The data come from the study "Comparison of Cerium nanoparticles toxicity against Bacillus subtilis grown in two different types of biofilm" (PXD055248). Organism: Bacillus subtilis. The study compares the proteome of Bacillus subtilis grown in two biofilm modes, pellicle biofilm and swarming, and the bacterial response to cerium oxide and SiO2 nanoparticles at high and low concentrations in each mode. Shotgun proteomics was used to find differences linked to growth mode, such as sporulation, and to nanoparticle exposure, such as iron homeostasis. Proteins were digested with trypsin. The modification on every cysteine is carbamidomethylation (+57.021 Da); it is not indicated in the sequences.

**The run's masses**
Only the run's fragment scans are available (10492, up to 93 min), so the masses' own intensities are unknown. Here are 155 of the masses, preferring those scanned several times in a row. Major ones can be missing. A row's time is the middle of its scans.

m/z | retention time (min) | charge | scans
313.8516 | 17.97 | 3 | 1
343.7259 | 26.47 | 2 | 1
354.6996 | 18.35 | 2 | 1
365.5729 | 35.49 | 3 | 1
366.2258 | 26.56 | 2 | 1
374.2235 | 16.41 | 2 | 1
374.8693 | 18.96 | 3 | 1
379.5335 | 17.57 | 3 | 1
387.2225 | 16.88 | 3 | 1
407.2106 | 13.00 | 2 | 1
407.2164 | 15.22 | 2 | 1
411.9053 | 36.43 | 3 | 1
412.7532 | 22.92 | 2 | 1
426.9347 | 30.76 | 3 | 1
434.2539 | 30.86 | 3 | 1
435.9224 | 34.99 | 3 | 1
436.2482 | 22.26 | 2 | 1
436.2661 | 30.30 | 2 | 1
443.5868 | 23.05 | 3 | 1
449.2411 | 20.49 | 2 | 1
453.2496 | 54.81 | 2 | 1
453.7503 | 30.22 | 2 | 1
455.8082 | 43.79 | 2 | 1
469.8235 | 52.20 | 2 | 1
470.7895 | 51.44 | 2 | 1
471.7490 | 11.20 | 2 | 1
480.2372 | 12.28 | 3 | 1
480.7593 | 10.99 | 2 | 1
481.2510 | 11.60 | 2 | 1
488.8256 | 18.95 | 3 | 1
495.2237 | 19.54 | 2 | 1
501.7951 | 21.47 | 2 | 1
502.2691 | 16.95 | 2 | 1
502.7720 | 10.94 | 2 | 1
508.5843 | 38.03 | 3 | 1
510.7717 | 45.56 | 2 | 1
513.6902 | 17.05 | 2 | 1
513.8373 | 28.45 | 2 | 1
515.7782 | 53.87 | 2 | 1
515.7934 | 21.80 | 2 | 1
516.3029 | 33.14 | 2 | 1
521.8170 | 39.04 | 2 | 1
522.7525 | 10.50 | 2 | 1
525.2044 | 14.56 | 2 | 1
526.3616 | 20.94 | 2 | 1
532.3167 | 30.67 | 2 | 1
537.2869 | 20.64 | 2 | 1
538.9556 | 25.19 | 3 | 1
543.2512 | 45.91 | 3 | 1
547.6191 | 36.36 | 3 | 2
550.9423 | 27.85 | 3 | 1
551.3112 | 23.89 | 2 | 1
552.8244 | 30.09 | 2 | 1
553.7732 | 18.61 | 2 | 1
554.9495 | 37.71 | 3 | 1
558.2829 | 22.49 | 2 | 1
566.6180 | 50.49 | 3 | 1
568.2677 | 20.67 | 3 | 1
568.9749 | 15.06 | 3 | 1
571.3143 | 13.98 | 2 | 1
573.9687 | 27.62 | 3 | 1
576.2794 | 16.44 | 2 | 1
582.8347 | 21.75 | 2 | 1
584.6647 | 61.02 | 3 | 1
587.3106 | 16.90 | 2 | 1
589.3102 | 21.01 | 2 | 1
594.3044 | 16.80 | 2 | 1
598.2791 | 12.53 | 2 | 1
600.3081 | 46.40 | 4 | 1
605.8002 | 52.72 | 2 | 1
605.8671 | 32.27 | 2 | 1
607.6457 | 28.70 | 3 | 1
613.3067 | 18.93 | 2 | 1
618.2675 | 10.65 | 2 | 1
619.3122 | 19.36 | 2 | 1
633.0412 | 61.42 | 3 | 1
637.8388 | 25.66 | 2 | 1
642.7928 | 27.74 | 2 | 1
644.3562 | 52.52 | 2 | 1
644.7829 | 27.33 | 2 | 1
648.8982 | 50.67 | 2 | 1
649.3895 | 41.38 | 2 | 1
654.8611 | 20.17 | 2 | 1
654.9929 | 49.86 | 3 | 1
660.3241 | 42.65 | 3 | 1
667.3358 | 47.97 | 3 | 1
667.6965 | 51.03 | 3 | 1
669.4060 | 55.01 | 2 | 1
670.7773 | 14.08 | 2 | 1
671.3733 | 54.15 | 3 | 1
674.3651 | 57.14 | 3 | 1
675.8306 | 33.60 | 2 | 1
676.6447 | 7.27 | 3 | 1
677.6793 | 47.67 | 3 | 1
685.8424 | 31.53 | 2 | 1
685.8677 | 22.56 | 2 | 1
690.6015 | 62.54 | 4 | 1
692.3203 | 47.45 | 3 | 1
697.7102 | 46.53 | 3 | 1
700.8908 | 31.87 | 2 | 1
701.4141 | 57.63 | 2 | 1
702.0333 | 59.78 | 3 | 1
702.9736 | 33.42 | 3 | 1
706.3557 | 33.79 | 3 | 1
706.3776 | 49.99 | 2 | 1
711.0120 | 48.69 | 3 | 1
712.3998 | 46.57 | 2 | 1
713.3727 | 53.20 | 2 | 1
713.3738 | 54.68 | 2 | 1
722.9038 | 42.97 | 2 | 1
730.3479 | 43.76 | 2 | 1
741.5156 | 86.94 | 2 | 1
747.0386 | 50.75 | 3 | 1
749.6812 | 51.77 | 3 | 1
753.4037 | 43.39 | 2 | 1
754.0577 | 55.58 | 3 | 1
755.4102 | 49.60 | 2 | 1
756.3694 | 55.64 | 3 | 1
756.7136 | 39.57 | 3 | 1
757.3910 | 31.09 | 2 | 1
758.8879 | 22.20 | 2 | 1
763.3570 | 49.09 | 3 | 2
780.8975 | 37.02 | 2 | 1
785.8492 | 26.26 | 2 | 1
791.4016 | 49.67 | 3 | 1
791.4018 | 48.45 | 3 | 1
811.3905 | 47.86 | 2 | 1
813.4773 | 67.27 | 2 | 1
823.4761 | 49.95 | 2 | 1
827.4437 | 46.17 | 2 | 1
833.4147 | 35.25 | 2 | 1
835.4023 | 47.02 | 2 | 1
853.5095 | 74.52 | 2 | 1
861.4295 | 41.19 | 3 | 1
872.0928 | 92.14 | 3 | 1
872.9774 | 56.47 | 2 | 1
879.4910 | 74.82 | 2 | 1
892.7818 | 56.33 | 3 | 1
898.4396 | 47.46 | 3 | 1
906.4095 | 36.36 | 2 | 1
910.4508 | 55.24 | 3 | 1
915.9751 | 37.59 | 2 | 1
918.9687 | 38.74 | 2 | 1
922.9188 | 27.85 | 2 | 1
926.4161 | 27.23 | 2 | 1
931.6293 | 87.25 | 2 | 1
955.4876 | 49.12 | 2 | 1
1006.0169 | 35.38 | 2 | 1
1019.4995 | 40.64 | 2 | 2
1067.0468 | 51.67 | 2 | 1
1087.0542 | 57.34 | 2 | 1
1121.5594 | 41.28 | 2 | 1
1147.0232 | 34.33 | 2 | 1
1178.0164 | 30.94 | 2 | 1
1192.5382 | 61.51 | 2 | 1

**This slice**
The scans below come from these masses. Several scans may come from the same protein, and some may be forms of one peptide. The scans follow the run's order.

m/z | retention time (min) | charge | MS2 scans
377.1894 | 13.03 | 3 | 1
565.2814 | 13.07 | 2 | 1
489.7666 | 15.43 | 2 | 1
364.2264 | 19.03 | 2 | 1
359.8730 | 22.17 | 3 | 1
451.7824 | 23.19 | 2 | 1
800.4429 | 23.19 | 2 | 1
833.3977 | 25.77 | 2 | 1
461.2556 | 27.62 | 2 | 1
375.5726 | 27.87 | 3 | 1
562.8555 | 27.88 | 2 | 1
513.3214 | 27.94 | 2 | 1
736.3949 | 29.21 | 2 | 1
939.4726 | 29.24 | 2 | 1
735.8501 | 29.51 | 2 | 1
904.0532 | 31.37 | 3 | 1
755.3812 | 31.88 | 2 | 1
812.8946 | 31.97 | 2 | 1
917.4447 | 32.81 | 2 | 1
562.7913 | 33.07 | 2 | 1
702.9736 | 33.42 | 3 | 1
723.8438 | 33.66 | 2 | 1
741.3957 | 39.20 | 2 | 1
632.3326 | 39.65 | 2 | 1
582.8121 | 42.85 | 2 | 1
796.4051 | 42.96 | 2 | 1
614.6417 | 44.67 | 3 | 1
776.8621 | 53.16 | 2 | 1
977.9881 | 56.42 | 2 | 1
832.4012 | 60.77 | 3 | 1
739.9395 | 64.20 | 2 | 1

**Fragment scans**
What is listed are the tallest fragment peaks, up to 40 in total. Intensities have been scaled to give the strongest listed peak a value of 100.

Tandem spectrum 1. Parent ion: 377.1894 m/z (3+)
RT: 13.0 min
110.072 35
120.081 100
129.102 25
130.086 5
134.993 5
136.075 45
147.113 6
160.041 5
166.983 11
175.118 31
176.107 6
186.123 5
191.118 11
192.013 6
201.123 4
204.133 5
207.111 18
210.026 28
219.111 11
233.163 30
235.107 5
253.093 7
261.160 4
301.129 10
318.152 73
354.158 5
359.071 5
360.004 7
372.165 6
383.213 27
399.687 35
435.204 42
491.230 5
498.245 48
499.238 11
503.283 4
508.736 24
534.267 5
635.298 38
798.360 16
Interpretation: LFAYHDAHR - very strong
From: Vegetative catalase (katA, P26901)
Ion assignments: 110.07 immonium H, 120.08 immonium F, 136.08 immonium Y, 175.12 y1, 191.12 int FA-CO, 207.11 int AY-CO, 219.11 int FA, 233.16 a2, 235.11 int AY, 253.09 int HD, 261.16 b2, 301.13 int YH, 318.15 y5++, 372.17 int AYH, 383.21 y3, 399.69 y6++, 435.20 y7++, 498.25 y4, 508.74 y8++, 635.30 y5, 798.36 y6

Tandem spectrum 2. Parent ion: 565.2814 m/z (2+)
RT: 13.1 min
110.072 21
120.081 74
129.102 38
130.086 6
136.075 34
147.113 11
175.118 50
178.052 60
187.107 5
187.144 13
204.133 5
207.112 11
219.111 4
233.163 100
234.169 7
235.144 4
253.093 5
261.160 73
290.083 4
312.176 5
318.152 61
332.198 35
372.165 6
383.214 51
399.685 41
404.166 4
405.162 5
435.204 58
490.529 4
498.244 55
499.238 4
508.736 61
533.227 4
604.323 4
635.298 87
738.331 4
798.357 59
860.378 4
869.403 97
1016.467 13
Same neutral mass as scan 1, in a different charge state and at about the same time. The peaks in common include scan 1's y3, y4, y5, y5++, y6, y6++, y7++ and y8++.
Interpretation: LFAYHDAHR - very strong
From: Vegetative catalase (katA, P26901)
Ion assignments: 110.07 immonium H, 120.08 immonium F, 136.08 immonium Y, 175.12 y1, 219.11 int FA, 233.16 a2, 253.09 int HD, 261.16 b2, 312.18 y2, 318.15 y5++, 332.20 b3, 372.17 int AYH, 383.21 y3, 399.69 y6++, 435.20 y7++, 498.24 y4, 508.74 y8++, 635.30 y5, 798.36 y6, 869.40 y7, 1016.47 y8

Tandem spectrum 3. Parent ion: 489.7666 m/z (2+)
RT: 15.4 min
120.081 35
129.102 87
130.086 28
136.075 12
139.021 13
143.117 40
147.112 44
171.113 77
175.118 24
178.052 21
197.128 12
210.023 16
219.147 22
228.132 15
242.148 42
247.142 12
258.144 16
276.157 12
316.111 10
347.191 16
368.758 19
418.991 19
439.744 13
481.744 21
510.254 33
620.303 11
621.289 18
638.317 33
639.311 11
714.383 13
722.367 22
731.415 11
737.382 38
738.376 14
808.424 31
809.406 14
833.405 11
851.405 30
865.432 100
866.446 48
Interpretation: LGAVQYAEK - very strong
From: Uncharacterized protein YhbB (yhbB, O31589)
Ion assignments: 129.10 y1-H2O, 130.09 y1-NH3, 136.08 immonium Y, 143.12 a2, 147.11 y1, 171.11 b2, 228.13 int VQ, 242.15 b3, 258.14 y2-H2O, 276.16 y2, 347.19 y3, 510.25 y4, 620.30 y5-H2O, 621.29 y5-NH3, 638.32 y5, 737.38 y6, 808.42 y7, 865.43 y8

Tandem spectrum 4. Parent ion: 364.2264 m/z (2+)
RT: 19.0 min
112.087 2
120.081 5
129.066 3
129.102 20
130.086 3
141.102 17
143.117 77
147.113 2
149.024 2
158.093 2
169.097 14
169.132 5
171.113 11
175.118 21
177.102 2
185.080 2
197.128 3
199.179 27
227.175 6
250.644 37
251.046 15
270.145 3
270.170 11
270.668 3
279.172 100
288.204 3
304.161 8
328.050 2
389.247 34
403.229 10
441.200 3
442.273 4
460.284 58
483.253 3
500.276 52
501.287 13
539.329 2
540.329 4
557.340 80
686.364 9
Interpretation: GIPATLR - very strong
From: Vegetative catalase (katA, P26901)
Ion assignments: 112.09 immonium R-NH3, 141.10 int PA-CO, 143.12 a2, 158.09 y1-NH3, 169.10 int PA, 171.11 b2, 175.12 y1, 270.15 int PAT, 270.17 y5-H2O++, 279.17 y5++, 288.20 y2, 389.25 y3, 442.27 y4-H2O, 460.28 y4, 539.33 y5-H2O, 557.34 y5

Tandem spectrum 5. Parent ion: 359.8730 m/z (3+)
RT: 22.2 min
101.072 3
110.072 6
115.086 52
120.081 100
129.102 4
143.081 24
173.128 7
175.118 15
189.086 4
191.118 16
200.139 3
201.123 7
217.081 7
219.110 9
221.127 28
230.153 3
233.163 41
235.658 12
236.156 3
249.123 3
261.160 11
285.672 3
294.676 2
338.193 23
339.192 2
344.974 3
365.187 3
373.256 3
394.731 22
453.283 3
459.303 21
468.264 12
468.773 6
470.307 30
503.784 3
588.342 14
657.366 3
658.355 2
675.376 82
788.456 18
Interpretation: AAFLSEVGKR - very strong
From: Vegetative catalase (katA, P26901)
Ion assignments: 115.09 a2, 120.08 immonium F, 143.08 b2, 173.13 int LS-CO, 175.12 y1, 189.09 int SE-CO, 191.12 int AF-CO, 201.12 int LS, 217.08 int SE, 219.11 int AF, 230.15 y4++, 233.16 int FL-CO, 261.16 int FL, 285.67 y5-H2O++, 294.68 y5++, 338.19 y6++, 394.73 y7++, 459.30 y4, 468.26 y8++, 503.78 y9++, 588.34 y5, 657.37 y6-H2O, 658.36 y6-NH3, 675.38 y6, 788.46 y7

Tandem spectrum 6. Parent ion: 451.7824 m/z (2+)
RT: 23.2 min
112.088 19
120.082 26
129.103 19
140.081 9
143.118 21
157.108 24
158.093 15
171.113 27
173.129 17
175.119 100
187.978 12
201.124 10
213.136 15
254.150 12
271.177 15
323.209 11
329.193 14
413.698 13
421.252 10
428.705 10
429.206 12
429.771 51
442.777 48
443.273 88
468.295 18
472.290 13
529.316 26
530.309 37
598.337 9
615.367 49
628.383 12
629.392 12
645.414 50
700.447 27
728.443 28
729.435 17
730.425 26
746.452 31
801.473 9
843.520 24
Interpretation: RTPLFIR - very strong
From: Vegetative catalase (katA, P26901)
Ion assignments: 112.09 immonium R-NH3, 120.08 immonium F, 157.11 y1-H2O, 158.09 y1-NH3, 175.12 y1, 271.18 y2-NH3, 323.21 y5++, 442.78 parent-H2O++, 443.27 parent-NH3++, 468.30 b4, 598.34 b5-NH3, 615.37 b5, 628.38 y5-NH3, 645.41 y5, 700.45 a6, 728.44 b6, 729.44 y6-NH3, 746.45 y6

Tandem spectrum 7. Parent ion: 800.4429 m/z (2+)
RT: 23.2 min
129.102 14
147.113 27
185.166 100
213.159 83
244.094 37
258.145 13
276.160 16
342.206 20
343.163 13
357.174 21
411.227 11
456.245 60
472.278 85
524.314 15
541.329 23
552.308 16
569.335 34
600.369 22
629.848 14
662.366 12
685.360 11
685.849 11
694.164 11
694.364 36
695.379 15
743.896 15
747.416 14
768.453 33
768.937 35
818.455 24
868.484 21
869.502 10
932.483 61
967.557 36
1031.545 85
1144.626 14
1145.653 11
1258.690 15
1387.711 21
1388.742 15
Interpretation: LVENIVNAM(+15.99)KPVEK - very strong
From: Vegetative catalase (katA, P26901)
Ion assignments: 129.10 y1-H2O, 147.11 y1, 185.17 a2, 213.16 b2, 244.09 int EN, 258.15 y2-H2O, 276.16 y2, 342.21 b3, 343.16 int VEN, 357.17 int ENI, 456.25 b4, 472.28 y4, 552.31 b5-NH3, 569.34 b5, 600.37 y5, 629.85 y11++, 662.37 y12-CH4SO++, 685.36 y12-H2O++, 685.85 y12-NH3++, 694.36 y12++, 743.90 y13++, 747.42 y6, 818.46 y7, 868.48 y8-CH4SO, 932.48 y8, 967.56 y9-CH4SO, 1031.55 y9, 1144.63 y10, 1258.69 y11, 1387.71 y12

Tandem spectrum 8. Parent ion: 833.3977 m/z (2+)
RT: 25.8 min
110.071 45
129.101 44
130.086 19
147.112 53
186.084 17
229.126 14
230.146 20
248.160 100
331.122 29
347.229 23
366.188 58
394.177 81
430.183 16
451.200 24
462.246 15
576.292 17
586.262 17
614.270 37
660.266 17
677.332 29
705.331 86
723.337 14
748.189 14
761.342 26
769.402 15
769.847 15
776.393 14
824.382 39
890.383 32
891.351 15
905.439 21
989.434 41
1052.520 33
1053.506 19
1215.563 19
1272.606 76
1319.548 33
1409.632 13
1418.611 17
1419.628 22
Interpretation: GAGAHGYFEVTNDVTK - very strong
From: Vegetative catalase (katA, P26901)
Ion assignments: 110.07 immonium H, 129.10 y1-H2O, 130.09 y1-NH3, 147.11 y1, 186.08 b3, 230.15 y2-H2O, 248.16 y2, 331.12 int TND, 347.23 y3, 366.19 a5, 394.18 b5, 451.20 b6, 462.25 y4, 576.29 y5, 614.27 b7, 677.33 y6, 705.33 y12++, 761.34 b8, 824.38 parent-H2O++, 890.38 b9, 905.44 y8, 989.43 b10, 1052.52 y9, 1215.56 y10, 1272.61 y11, 1319.55 b13, 1409.63 y12, 1418.61 b14

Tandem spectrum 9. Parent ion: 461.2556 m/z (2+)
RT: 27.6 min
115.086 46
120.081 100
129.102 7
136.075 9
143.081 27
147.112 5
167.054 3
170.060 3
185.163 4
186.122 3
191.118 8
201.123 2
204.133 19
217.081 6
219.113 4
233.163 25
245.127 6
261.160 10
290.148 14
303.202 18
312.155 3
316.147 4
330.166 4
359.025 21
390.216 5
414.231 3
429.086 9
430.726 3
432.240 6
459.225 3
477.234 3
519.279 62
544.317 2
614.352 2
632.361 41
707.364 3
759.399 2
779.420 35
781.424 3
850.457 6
Compared with scan 5, the neutral mass is about 156.10 Da lighter. Recurring here: that scan's b2. Moved by the same mass, divided by the ion's charge: scan 5's y4 to 303.20 (y3 here), y5 to 432.24 (y4 here), y6 to 519.28 (y5 here), y7 to 632.36 (y6 here), y8++ to 390.22 (y7++ here).
Interpretation: AAFLSEVGK - very strong
From: Vegetative catalase (katA, P26901)
Ion assignments: 115.09 a2, 120.08 immonium F, 129.10 y1-H2O, 143.08 b2, 147.11 y1, 186.12 y2-H2O, 191.12 int AF-CO, 201.12 int LS, 204.13 y2, 217.08 int SE, 219.11 int AF, 233.16 int FL-CO, 261.16 int FL, 290.15 b3, 303.20 y3, 312.16 int LSE-H2O, 316.15 int SEV, 330.17 int LSE, 390.22 y7++, 414.23 y4-H2O, 432.24 y4, 477.23 int FLSE, 519.28 y5, 614.35 y6-H2O, 632.36 y6, 779.42 y7, 850.46 y8

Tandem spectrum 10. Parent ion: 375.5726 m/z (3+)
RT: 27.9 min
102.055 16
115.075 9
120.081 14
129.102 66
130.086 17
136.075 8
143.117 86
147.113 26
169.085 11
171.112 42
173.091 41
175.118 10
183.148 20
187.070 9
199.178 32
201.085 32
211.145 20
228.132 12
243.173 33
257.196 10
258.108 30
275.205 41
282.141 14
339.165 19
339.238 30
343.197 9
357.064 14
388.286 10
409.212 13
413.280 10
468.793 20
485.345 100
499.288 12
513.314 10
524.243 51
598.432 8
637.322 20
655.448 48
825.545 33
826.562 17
Interpretation: VAEGLGLPIKK - very strong
From: Vegetative catalase (katA, P26901)
Ion assignments: 102.06 immonium E, 129.10 y1-H2O, 130.09 y1-NH3, 143.12 a2, 147.11 y1, 171.11 b2, 173.09 int AE-CO, 183.15 int LP-CO, 187.07 int EG, 201.09 int AE, 211.15 int LP, 228.13 int GLG, 243.17 y4++, 257.20 y2-H2O, 258.11 int AEG, 275.21 y2, 282.14 b3-H2O, 339.17 b4-H2O, 339.24 int PIK, 388.29 y3, 413.28 y8++, 468.79 y9-H2O++, 485.35 y4, 513.31 y10++, 598.43 y5, 655.45 y6, 825.55 y8

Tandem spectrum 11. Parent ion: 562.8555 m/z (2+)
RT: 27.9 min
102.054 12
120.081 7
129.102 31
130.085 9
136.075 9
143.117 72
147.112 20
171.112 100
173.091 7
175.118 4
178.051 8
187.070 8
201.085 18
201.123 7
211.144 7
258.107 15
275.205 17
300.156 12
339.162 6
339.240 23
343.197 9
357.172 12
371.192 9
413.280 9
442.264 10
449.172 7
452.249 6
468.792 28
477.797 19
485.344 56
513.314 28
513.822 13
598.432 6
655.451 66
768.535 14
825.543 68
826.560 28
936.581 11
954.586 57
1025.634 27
Same neutral mass as scan 10, in a different charge state and at about the same time. Recurring here: that scan's y1, y2, y4, y5, y6, y8, y8++ and y10++.
Interpretation: VAEGLGLPIKK - very strong
From: Vegetative catalase (katA, P26901)
Ion assignments: 102.05 immonium E, 129.10 y1-H2O, 130.09 y1-NH3, 143.12 a2, 147.11 y1, 171.11 b2, 173.09 int AE-CO, 187.07 int EG, 201.09 int AE, 211.14 int LP, 258.11 int AEG, 275.21 y2, 300.16 b3, 339.16 b4-H2O, 339.24 int PIK, 357.17 b4, 371.19 int AEGL, 413.28 y8++, 452.25 b5-H2O, 468.79 y9-H2O++, 477.80 y9++, 485.34 y4, 513.31 y10++, 598.43 y5, 655.45 y6, 768.54 y7, 825.54 y8, 936.58 y9-H2O, 954.59 y9, 1025.63 y10

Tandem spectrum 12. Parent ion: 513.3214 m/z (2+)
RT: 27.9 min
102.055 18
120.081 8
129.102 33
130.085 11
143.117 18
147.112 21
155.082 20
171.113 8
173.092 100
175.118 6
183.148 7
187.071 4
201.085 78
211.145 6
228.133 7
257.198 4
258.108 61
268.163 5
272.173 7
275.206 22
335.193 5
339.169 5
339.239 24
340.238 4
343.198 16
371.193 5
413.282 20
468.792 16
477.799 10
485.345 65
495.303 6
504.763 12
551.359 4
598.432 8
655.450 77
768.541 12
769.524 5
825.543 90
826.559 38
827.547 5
Compared with scan 10, the neutral mass is about 99.07 Da lighter. Shared peaks include that scan's y1, y2, y4, y5, y6, y8 and y8++.
Interpretation: AEGLGLPIKK - very strong
From: Vegetative catalase (katA, P26901)
Ion assignments: 102.06 immonium E, 129.10 y1-H2O, 130.09 y1-NH3, 143.12 int GL-CO, 147.11 y1, 171.11 int GL, 173.09 a2, 183.15 int LP-CO, 187.07 int EG, 201.09 b2, 211.15 int LP, 228.13 int GLG, 257.20 y2-H2O, 258.11 b3, 268.16 int GLP, 275.21 y2, 339.24 int PIK, 343.20 a4, 371.19 b4, 413.28 y8++, 468.79 y9-H2O++, 477.80 y9++, 485.35 y4, 598.43 y5, 655.45 y6, 768.54 y7, 825.54 y8

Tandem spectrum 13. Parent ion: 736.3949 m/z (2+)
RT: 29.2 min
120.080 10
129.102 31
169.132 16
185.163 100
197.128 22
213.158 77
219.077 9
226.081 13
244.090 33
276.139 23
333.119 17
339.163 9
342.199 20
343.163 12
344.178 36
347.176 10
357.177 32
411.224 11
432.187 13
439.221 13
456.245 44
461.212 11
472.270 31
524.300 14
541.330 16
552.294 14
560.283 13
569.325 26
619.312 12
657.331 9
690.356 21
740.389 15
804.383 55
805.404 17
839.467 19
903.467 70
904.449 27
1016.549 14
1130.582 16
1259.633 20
Relative to scan 7, this peptide measures about 128.10 Da lighter. Shared peaks include scan 7's b2, b3, b4 and b5. Shifted by that mass: scan 7's y4 to 344.18 (y3 here), y5 to 472.27 (y4 here), y6 to 619.31 (y5 here), y7 to 690.36 (y6 here), y8 to 804.38 (y7 here).
Interpretation: LVENIVNAM(+15.99)KPVE - very strong
From: Vegetative catalase (katA, P26901)
Ion assignments: 169.13 int PV-CO, 185.16 a2, 197.13 int PV, 213.16 b2, 219.08 int AM(+15.99), 226.08 int EN-H2O, 244.09 int EN, 276.14 int M(+15.99)K, 333.12 int NAM(+15.99), 339.16 int ENI-H2O, 342.20 b3, 344.18 y3, 357.18 int ENI, 432.19 int VNAM(+15.99), 439.22 b4-NH3, 456.25 b4, 461.21 int NAM(+15.99)K, 472.27 y4, 541.33 a5, 552.29 b5-NH3, 569.33 b5, 619.31 y5, 690.36 y6, 740.39 y7-CH4SO, 804.38 y7, 903.47 y8, 1016.55 y9, 1130.58 y10, 1259.63 y11

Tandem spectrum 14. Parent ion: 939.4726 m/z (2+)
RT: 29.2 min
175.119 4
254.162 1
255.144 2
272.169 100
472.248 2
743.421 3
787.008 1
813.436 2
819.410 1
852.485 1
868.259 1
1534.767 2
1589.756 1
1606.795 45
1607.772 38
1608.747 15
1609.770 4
Interpretation: FSTVAGELGSADTVRDPR - weak
From: Vegetative catalase (katA, P26901), if the peptide is right
Ion assignments: 175.12 y1, 254.16 y2-H2O, 255.14 y2-NH3, 272.17 y2, 743.42 y6, 1589.76 b16-NH3, 1606.80 b16

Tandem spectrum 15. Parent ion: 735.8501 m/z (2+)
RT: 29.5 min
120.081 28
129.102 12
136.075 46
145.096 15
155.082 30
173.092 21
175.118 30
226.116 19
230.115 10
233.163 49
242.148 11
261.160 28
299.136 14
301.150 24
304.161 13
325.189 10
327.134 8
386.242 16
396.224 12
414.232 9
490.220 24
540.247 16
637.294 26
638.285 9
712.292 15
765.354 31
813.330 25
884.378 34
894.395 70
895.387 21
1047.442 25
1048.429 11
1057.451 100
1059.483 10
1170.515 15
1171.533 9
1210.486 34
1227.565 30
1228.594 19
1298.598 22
Interpretation: ATAGLYEQFGEER - very strong
From: 2-oxoisovalerate dehydrogenase subunit beta (bfmBAB, P37941)
Ion assignments: 120.08 immonium F, 136.08 immonium Y, 145.10 a2, 155.08 b2-H2O, 173.09 b2, 175.12 y1, 226.12 b3-H2O, 242.15 int AGL, 301.15 b4, 304.16 y2, 386.24 a5, 396.22 b5-H2O, 414.23 b5, 490.22 y4, 637.29 y5, 765.35 y6, 894.40 y7, 1057.45 y8, 1227.57 y10, 1298.60 y11

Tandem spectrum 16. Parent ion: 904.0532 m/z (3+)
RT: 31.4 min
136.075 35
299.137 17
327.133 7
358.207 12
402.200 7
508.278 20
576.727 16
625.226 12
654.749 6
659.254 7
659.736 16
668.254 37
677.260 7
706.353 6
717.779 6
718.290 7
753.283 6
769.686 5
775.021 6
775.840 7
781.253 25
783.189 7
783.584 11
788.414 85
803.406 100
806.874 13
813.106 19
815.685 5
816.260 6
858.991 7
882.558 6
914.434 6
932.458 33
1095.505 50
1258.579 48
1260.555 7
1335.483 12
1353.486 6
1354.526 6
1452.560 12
Interpretation: DGQM(+15.99)RFDDNGGGSVYYEPNSFGGPK - strong
From: Vegetative catalase (katA, P26901)
Ion assignments: 136.08 immonium Y, 299.14 int PNS, 327.13 int YY, 358.21 y4, 402.20 y8++, 576.73 b10++, 625.23 b12-NH3++, 668.25 b13-H2O++, 677.26 b13++, 706.35 y7, 717.78 b14-H2O++, 718.29 b14-NH3++, 803.41 y8, 914.43 y9-H2O, 932.46 y9, 1095.51 y10, 1258.58 y11, 1260.56 y23-H2O++, 1335.48 b13-H2O, 1353.49 b13, 1452.56 b14

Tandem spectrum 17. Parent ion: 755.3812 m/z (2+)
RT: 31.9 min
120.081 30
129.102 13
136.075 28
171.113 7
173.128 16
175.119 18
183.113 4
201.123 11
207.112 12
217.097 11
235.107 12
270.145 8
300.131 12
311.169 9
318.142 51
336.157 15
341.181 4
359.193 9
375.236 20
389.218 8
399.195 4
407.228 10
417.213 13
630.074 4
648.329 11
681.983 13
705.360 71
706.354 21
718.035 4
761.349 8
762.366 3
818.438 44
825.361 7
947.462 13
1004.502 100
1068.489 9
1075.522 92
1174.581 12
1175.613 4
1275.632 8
Interpretation: FSTVAGELGSADTVR - very strong
From: Vegetative catalase (katA, P26901)
Ion assignments: 120.08 immonium F, 171.11 int VA, 173.13 int TV-CO, 175.12 y1, 183.11 int TV-H2O, 201.12 int TV, 207.11 a2, 217.10 b2-H2O, 235.11 b2, 318.14 b3-H2O, 336.16 b3, 359.19 int STVA, 375.24 y3, 417.21 b4-H2O, 648.33 y6, 705.36 y7, 818.44 y8, 947.46 y9, 1004.50 y10, 1075.52 y11, 1275.63 y13

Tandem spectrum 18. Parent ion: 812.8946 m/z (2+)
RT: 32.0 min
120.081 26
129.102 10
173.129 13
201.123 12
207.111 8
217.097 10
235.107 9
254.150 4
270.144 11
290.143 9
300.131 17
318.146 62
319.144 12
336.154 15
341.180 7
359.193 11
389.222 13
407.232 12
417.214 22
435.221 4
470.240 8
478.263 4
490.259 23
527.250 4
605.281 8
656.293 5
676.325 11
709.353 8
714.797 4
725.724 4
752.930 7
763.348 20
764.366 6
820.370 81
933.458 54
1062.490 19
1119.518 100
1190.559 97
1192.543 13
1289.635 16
Against scan 17, this peptide measures about 115.03 Da heavier. Shared peaks include that scan's b2 and b3. Shifted by that mass: that scan's y1 to 290.14 (y2 here), y3 to 490.26 (y4 here), y6 to 763.35 (y7 here), y7 to 820.37 (y8 here), y8 to 933.46 (y9 here).
Interpretation: FSTVAGELGSADTVRD - very strong
From: Vegetative catalase (katA, P26901)
Ion assignments: 120.08 immonium F, 173.13 int TV-CO, 201.12 int TV, 207.11 a2, 217.10 b2-H2O, 235.11 b2, 290.14 y2, 318.15 b3-H2O, 336.15 b3, 359.19 int STVA, 389.22 y3, 417.21 b4-H2O, 435.22 b4, 490.26 y4, 605.28 y5, 676.33 y6, 763.35 y7, 820.37 y8, 933.46 y9, 1062.49 y10, 1119.52 y11, 1190.56 y12, 1289.64 y13

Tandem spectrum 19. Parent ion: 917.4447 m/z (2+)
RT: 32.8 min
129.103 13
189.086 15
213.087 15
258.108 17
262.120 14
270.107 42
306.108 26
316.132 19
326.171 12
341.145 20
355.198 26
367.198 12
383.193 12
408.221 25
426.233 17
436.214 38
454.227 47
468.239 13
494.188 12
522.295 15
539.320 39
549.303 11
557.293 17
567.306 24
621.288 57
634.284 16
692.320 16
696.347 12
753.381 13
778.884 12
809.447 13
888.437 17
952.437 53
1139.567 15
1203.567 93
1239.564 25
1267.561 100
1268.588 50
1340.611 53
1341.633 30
Interpretation: LAGPDIPAM(+15.99)PYAPTM(+15.99)EK - strong
From: 2-oxoisovalerate dehydrogenase subunit beta (bfmBAB, P37941)
Ion assignments: 129.10 y1-H2O, 270.11 int GPD, 316.13 int PAM(+15.99), 326.17 int PDI, 341.15 int AGPD, 383.19 int GPDI, 426.23 a5, 436.21 b5-H2O, 454.23 b5, 549.30 b6-H2O, 557.29 y5-CH4SO, 567.31 b6, 621.29 y5, 634.28 y11++, 692.32 y6, 888.44 y8-CH4SO, 952.44 y8, 1203.57 y11-CH4SO, 1267.56 y11

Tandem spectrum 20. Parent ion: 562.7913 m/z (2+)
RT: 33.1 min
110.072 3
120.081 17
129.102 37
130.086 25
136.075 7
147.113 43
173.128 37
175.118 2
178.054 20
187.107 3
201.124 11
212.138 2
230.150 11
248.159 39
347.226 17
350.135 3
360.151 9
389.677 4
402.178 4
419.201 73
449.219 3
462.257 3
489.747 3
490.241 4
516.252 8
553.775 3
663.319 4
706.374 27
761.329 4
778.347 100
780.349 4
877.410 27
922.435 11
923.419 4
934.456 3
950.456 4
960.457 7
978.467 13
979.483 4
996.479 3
Interpretation: RFDPFDVTK - very strong
From: Vegetative catalase (katA, P26901)
Ion assignments: 120.08 immonium F, 129.10 y1-H2O, 130.09 y1-NH3, 147.11 y1, 173.13 int VT-CO, 201.12 int VT, 230.15 y2-H2O, 248.16 y2, 347.23 y3, 360.15 int FDP, 389.68 b6++, 402.18 b3-NH3, 419.20 b3, 462.26 y4, 516.25 b4, 553.78 parent-H2O++, 663.32 b5, 706.37 y6, 761.33 b6-NH3, 778.35 b6, 877.41 b7, 950.46 y8-H2O, 960.46 b8-H2O, 978.47 b8

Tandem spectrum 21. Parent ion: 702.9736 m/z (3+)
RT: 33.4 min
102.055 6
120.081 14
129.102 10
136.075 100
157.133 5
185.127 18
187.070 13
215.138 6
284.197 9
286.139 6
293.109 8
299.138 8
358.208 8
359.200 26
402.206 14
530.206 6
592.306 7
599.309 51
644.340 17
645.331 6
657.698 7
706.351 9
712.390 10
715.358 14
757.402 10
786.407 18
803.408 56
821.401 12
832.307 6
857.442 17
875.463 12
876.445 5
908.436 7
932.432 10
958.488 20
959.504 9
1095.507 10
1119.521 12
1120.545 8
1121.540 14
Compared with scan 16, this peptide measures about 603.24 Da lighter. The peaks in common include scan 16's y4, y7, y8, y8++ and y10.
Interpretation: FDDNGGGSVYYEPNSFGGPK - strong
From: Vegetative catalase (katA, P26901)
Ion assignments: 102.06 immonium E, 120.08 immonium F, 129.10 y1-H2O, 136.08 immonium Y, 358.21 y4, 402.21 y8++, 592.31 y6, 706.35 y7, 803.41 y8, 832.31 b9-NH3, 932.43 y9, 1095.51 y10

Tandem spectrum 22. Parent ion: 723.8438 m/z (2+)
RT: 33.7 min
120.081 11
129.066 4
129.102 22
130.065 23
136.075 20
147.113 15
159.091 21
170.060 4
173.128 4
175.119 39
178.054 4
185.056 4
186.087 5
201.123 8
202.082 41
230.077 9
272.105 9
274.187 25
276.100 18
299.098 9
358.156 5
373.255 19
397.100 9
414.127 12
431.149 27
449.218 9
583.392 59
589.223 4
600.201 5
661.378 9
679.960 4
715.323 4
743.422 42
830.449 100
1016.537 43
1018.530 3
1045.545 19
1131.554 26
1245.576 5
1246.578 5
Interpretation: SNNDWSCPIVVR - very strong
From: 2-oxoisovalerate dehydrogenase subunit beta (bfmBAB, P37941)
Ion assignments: 159.09 immonium W, 175.12 y1, 185.06 b2-NH3, 202.08 b2, 230.08 int ND, 274.19 y2, 299.10 b3-NH3, 373.26 y3, 414.13 b4-NH3, 431.15 b4, 583.39 y5, 600.20 b5-NH3, 715.32 parent-NH3++, 743.42 y6, 830.45 y7, 1016.54 y8, 1131.55 y9

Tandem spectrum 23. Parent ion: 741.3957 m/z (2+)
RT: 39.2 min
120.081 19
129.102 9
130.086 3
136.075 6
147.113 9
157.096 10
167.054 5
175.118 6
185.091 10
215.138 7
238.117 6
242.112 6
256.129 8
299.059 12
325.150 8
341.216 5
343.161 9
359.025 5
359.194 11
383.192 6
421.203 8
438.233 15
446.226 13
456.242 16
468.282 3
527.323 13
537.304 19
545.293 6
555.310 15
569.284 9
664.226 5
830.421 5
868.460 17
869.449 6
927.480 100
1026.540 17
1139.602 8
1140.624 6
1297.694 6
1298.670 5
Interpretation: SPGTLVPGIDVSPDK - very strong
From: Vegetative catalase (katA, P26901)
Ion assignments: 129.10 y1-H2O, 130.09 y1-NH3, 147.11 y1, 157.10 a2, 185.09 b2, 215.14 int TL, 238.12 int PGT-H2O, 242.11 b3, 256.13 int PGT, 325.15 b4-H2O, 343.16 b4, 359.19 y3, 383.19 int PGID, 438.23 b5-H2O, 446.23 y4, 456.24 b5, 468.28 int PGTLV, 537.30 b6-H2O, 545.29 y5, 555.31 b6, 830.42 y8, 927.48 y9, 1026.54 y10, 1297.69 y13

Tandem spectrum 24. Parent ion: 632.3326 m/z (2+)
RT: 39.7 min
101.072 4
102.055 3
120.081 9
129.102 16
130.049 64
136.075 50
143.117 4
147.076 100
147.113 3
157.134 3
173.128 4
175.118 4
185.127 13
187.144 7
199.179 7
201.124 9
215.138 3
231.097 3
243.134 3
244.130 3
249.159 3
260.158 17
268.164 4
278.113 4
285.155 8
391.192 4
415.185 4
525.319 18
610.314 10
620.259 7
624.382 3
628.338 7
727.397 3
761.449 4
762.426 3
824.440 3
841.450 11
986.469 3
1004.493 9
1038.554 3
Interpretation: unidentified

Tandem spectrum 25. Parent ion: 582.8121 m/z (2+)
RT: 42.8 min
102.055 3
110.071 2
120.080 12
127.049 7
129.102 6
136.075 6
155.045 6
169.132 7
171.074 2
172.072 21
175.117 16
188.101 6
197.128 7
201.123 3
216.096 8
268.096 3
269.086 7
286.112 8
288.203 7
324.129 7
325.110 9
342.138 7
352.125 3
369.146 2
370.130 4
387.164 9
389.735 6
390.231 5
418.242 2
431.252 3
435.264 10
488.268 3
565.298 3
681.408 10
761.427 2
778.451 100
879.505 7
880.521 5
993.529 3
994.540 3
Interpretation: GNNTPVFFIR - very strong
From: Vegetative catalase (katA, P26901)
Ion assignments: 120.08 immonium F, 155.05 b2-NH3, 169.13 int PV-CO, 172.07 b2, 175.12 y1, 188.10 int NT-CO, 197.13 int PV, 216.10 int NT, 269.09 b3-NH3, 286.11 b3, 288.20 y2, 369.15 b4-H2O, 370.13 b4-NH3, 387.16 b4, 389.74 y6++, 418.24 y3-NH3, 431.25 y7-H2O++, 435.26 y3, 488.27 y8-H2O++, 681.41 y5, 761.43 y6-NH3, 778.45 y6, 879.51 y7

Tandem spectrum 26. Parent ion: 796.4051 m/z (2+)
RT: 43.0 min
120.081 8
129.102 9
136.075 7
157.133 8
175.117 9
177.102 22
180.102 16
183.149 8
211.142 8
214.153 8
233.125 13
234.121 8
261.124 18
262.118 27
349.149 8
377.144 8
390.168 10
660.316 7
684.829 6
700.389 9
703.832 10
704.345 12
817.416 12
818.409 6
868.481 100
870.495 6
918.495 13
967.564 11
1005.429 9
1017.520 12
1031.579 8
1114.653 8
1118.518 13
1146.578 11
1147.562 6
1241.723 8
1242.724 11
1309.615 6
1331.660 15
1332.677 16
Interpretation: LM(+15.99)GCFVPAPSEVIR - strong
From: Galactose-1-phosphate uridylyltransferase (galT, P39575)
Ion assignments: 120.08 immonium F, 175.12 y1, 233.13 a2, 261.12 b2, 700.39 y6, 868.48 y8, 1331.66 y12

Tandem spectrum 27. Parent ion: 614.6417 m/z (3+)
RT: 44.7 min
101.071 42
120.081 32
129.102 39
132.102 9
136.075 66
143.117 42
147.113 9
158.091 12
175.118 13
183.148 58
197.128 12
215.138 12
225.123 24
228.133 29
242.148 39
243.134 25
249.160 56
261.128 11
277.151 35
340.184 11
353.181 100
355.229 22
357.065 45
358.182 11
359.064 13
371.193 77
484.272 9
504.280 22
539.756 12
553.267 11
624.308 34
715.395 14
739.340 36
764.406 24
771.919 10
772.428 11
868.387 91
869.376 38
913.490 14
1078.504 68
Interpretation: LYVQIM(+15.99)PLEDANTYR - very strong
From: Vegetative catalase (katA, P26901)
Ion assignments: 101.07 immonium Q, 136.08 immonium Y, 158.09 y1-NH3, 175.12 y1, 249.16 a2, 277.15 b2, 340.18 int PLE, 504.28 b4, 539.76 y9++, 553.27 y4, 624.31 y5, 739.34 y6, 764.41 b6, 868.39 y7, 1078.50 y9

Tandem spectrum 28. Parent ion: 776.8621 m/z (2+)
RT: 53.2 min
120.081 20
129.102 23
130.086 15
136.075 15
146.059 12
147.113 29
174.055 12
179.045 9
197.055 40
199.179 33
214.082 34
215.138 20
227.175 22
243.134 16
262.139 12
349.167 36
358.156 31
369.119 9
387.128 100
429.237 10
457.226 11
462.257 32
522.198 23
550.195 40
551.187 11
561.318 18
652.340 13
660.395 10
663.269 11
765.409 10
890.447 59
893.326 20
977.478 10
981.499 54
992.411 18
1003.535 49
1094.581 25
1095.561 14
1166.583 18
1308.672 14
Interpretation: not identified

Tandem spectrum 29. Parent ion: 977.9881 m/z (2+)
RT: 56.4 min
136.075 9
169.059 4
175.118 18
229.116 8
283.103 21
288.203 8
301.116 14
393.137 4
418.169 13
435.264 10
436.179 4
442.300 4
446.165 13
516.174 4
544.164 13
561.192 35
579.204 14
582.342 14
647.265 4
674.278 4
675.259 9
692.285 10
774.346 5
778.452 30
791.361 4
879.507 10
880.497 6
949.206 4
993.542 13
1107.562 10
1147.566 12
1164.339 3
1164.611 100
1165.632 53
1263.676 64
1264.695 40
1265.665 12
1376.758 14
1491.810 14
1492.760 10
Relative to scan 25, the neutral mass is about 790.35 Da heavier. Shared peaks include scan 25's y1, y2, y3, y6 and y7.
Interpretation: EGNYDIVGNNTPVFFIR - very strong
From: Vegetative catalase (katA, P26901)
Ion assignments: 136.08 immonium Y, 169.06 b2-H2O, 175.12 y1, 229.12 int DI, 283.10 b3-H2O, 288.20 y2, 301.12 b3, 393.14 int NYD, 435.26 y3, 446.17 b4-H2O, 561.19 b5-H2O, 579.20 b5, 582.34 y4, 674.28 b6-H2O, 675.26 b6-NH3, 692.29 b6, 774.35 b7-NH3, 778.45 y6, 791.36 b7, 879.51 y7, 993.54 y8, 1164.61 y10, 1263.68 y11, 1376.76 y12, 1491.81 y13

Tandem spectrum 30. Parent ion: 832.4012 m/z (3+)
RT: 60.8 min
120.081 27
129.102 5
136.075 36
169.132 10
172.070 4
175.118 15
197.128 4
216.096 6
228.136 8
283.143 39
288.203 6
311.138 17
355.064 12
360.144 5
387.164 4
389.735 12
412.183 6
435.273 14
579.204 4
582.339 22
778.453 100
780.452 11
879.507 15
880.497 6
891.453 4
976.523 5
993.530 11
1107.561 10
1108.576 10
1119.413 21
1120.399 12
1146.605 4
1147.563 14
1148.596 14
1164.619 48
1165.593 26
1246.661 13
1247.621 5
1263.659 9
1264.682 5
Relative to scan 29, this peptide measures about 540.22 Da heavier. Recurring here: scan 29's y1, y2, y3, y4, y6, y7 and y10. Shifted by that mass: that scan's b5 to 1119.41 (b9 here).
Interpretation: FYTEEGNYDIVGNNTPVFFIR - very strong
From: Vegetative catalase (katA, P26901)
Ion assignments: 120.08 immonium F, 136.08 immonium Y, 169.13 int PV-CO, 172.07 int GN, 175.12 y1, 197.13 int PV, 216.10 int NT, 283.14 a2, 288.20 y2, 311.14 b2, 387.16 int GNNT, 389.74 y6++, 412.18 b3, 435.27 y3, 582.34 y4, 778.45 y6, 879.51 y7, 976.52 y8-NH3, 1119.41 b9, 1146.61 y10-H2O, 1164.62 y10, 1246.66 y11-NH3

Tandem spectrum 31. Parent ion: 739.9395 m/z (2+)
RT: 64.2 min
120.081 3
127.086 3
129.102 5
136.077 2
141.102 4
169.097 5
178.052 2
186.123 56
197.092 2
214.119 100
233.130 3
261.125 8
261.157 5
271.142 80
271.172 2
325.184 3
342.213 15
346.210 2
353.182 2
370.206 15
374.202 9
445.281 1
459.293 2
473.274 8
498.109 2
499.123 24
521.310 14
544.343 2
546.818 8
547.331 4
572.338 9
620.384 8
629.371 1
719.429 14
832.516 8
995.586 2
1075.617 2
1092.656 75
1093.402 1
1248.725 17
Interpretation: no confident match

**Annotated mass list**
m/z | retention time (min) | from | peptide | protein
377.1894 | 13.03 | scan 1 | LFAYHDAHR | katA
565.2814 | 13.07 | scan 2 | LFAYHDAHR | katA
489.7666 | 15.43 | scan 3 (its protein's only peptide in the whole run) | LGAVQYAEK | yhbB (rests on one peptide)
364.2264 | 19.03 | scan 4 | GIPATLR | katA
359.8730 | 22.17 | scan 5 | AAFLSEVGKR | katA
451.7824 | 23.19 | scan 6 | RTPLFIR | katA
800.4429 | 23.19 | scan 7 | LVENIVNAM(+15.99)KPVEK | katA
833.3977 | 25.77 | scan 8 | GAGAHGYFEVTNDVTK | katA
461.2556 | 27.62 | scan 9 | AAFLSEVGK | katA
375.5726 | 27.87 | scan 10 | VAEGLGLPIKK | katA
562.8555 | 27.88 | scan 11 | VAEGLGLPIKK | katA
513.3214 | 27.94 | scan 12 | AEGLGLPIKK | katA
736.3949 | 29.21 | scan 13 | LVENIVNAM(+15.99)KPVE | katA
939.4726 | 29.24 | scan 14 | FSTVAGELGSADTVRDPR (uncertain) | katA, if the peptide is right
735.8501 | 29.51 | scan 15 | ATAGLYEQFGEER | bfmBAB
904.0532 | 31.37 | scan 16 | DGQM(+15.99)RFDDNGGGSVYYEPNSFGGPK | katA
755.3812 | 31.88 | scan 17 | FSTVAGELGSADTVR | katA
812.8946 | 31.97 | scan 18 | FSTVAGELGSADTVRD | katA
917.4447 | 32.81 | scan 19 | LAGPDIPAM(+15.99)PYAPTM(+15.99)EK | bfmBAB
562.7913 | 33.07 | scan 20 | RFDPFDVTK | katA
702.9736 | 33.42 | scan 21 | FDDNGGGSVYYEPNSFGGPK | katA
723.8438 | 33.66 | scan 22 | SNNDWSCPIVVR | bfmBAB
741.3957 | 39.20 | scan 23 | SPGTLVPGIDVSPDK | katA
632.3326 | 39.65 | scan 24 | unassigned | -
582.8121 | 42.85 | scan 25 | GNNTPVFFIR | katA
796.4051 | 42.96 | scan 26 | LM(+15.99)GCFVPAPSEVIR | galT
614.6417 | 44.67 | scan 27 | LYVQIM(+15.99)PLEDANTYR | katA
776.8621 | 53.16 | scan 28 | unassigned | -
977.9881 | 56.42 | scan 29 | EGNYDIVGNNTPVFFIR | katA
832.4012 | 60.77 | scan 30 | FYTEEGNYDIVGNNTPVFFIR | katA
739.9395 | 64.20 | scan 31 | unassigned | -

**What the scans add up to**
- Scans 1, 2, 4, 5, 6, 7, 8, 9, 10, 11, 12, 13, 16, 17, 18, 20, 21, 23, 25, 27, 29 and 30: 20 peptides of Vegetative catalase (katA, P26901). These scans cover residues 57-72, 76-107, 115-135, 183-189, 258-280, 314-328, 334-342, 367-391, 436-449 and 471-481 of its 483 residues. Scan 14 may belong here too.
- Scans 15, 19 and 22: 3 peptides of 2-oxoisovalerate dehydrogenase subunit beta (bfmBAB, P37941). These scans cover residues 40-52, 105-116 and 292-308 of its 327 residues.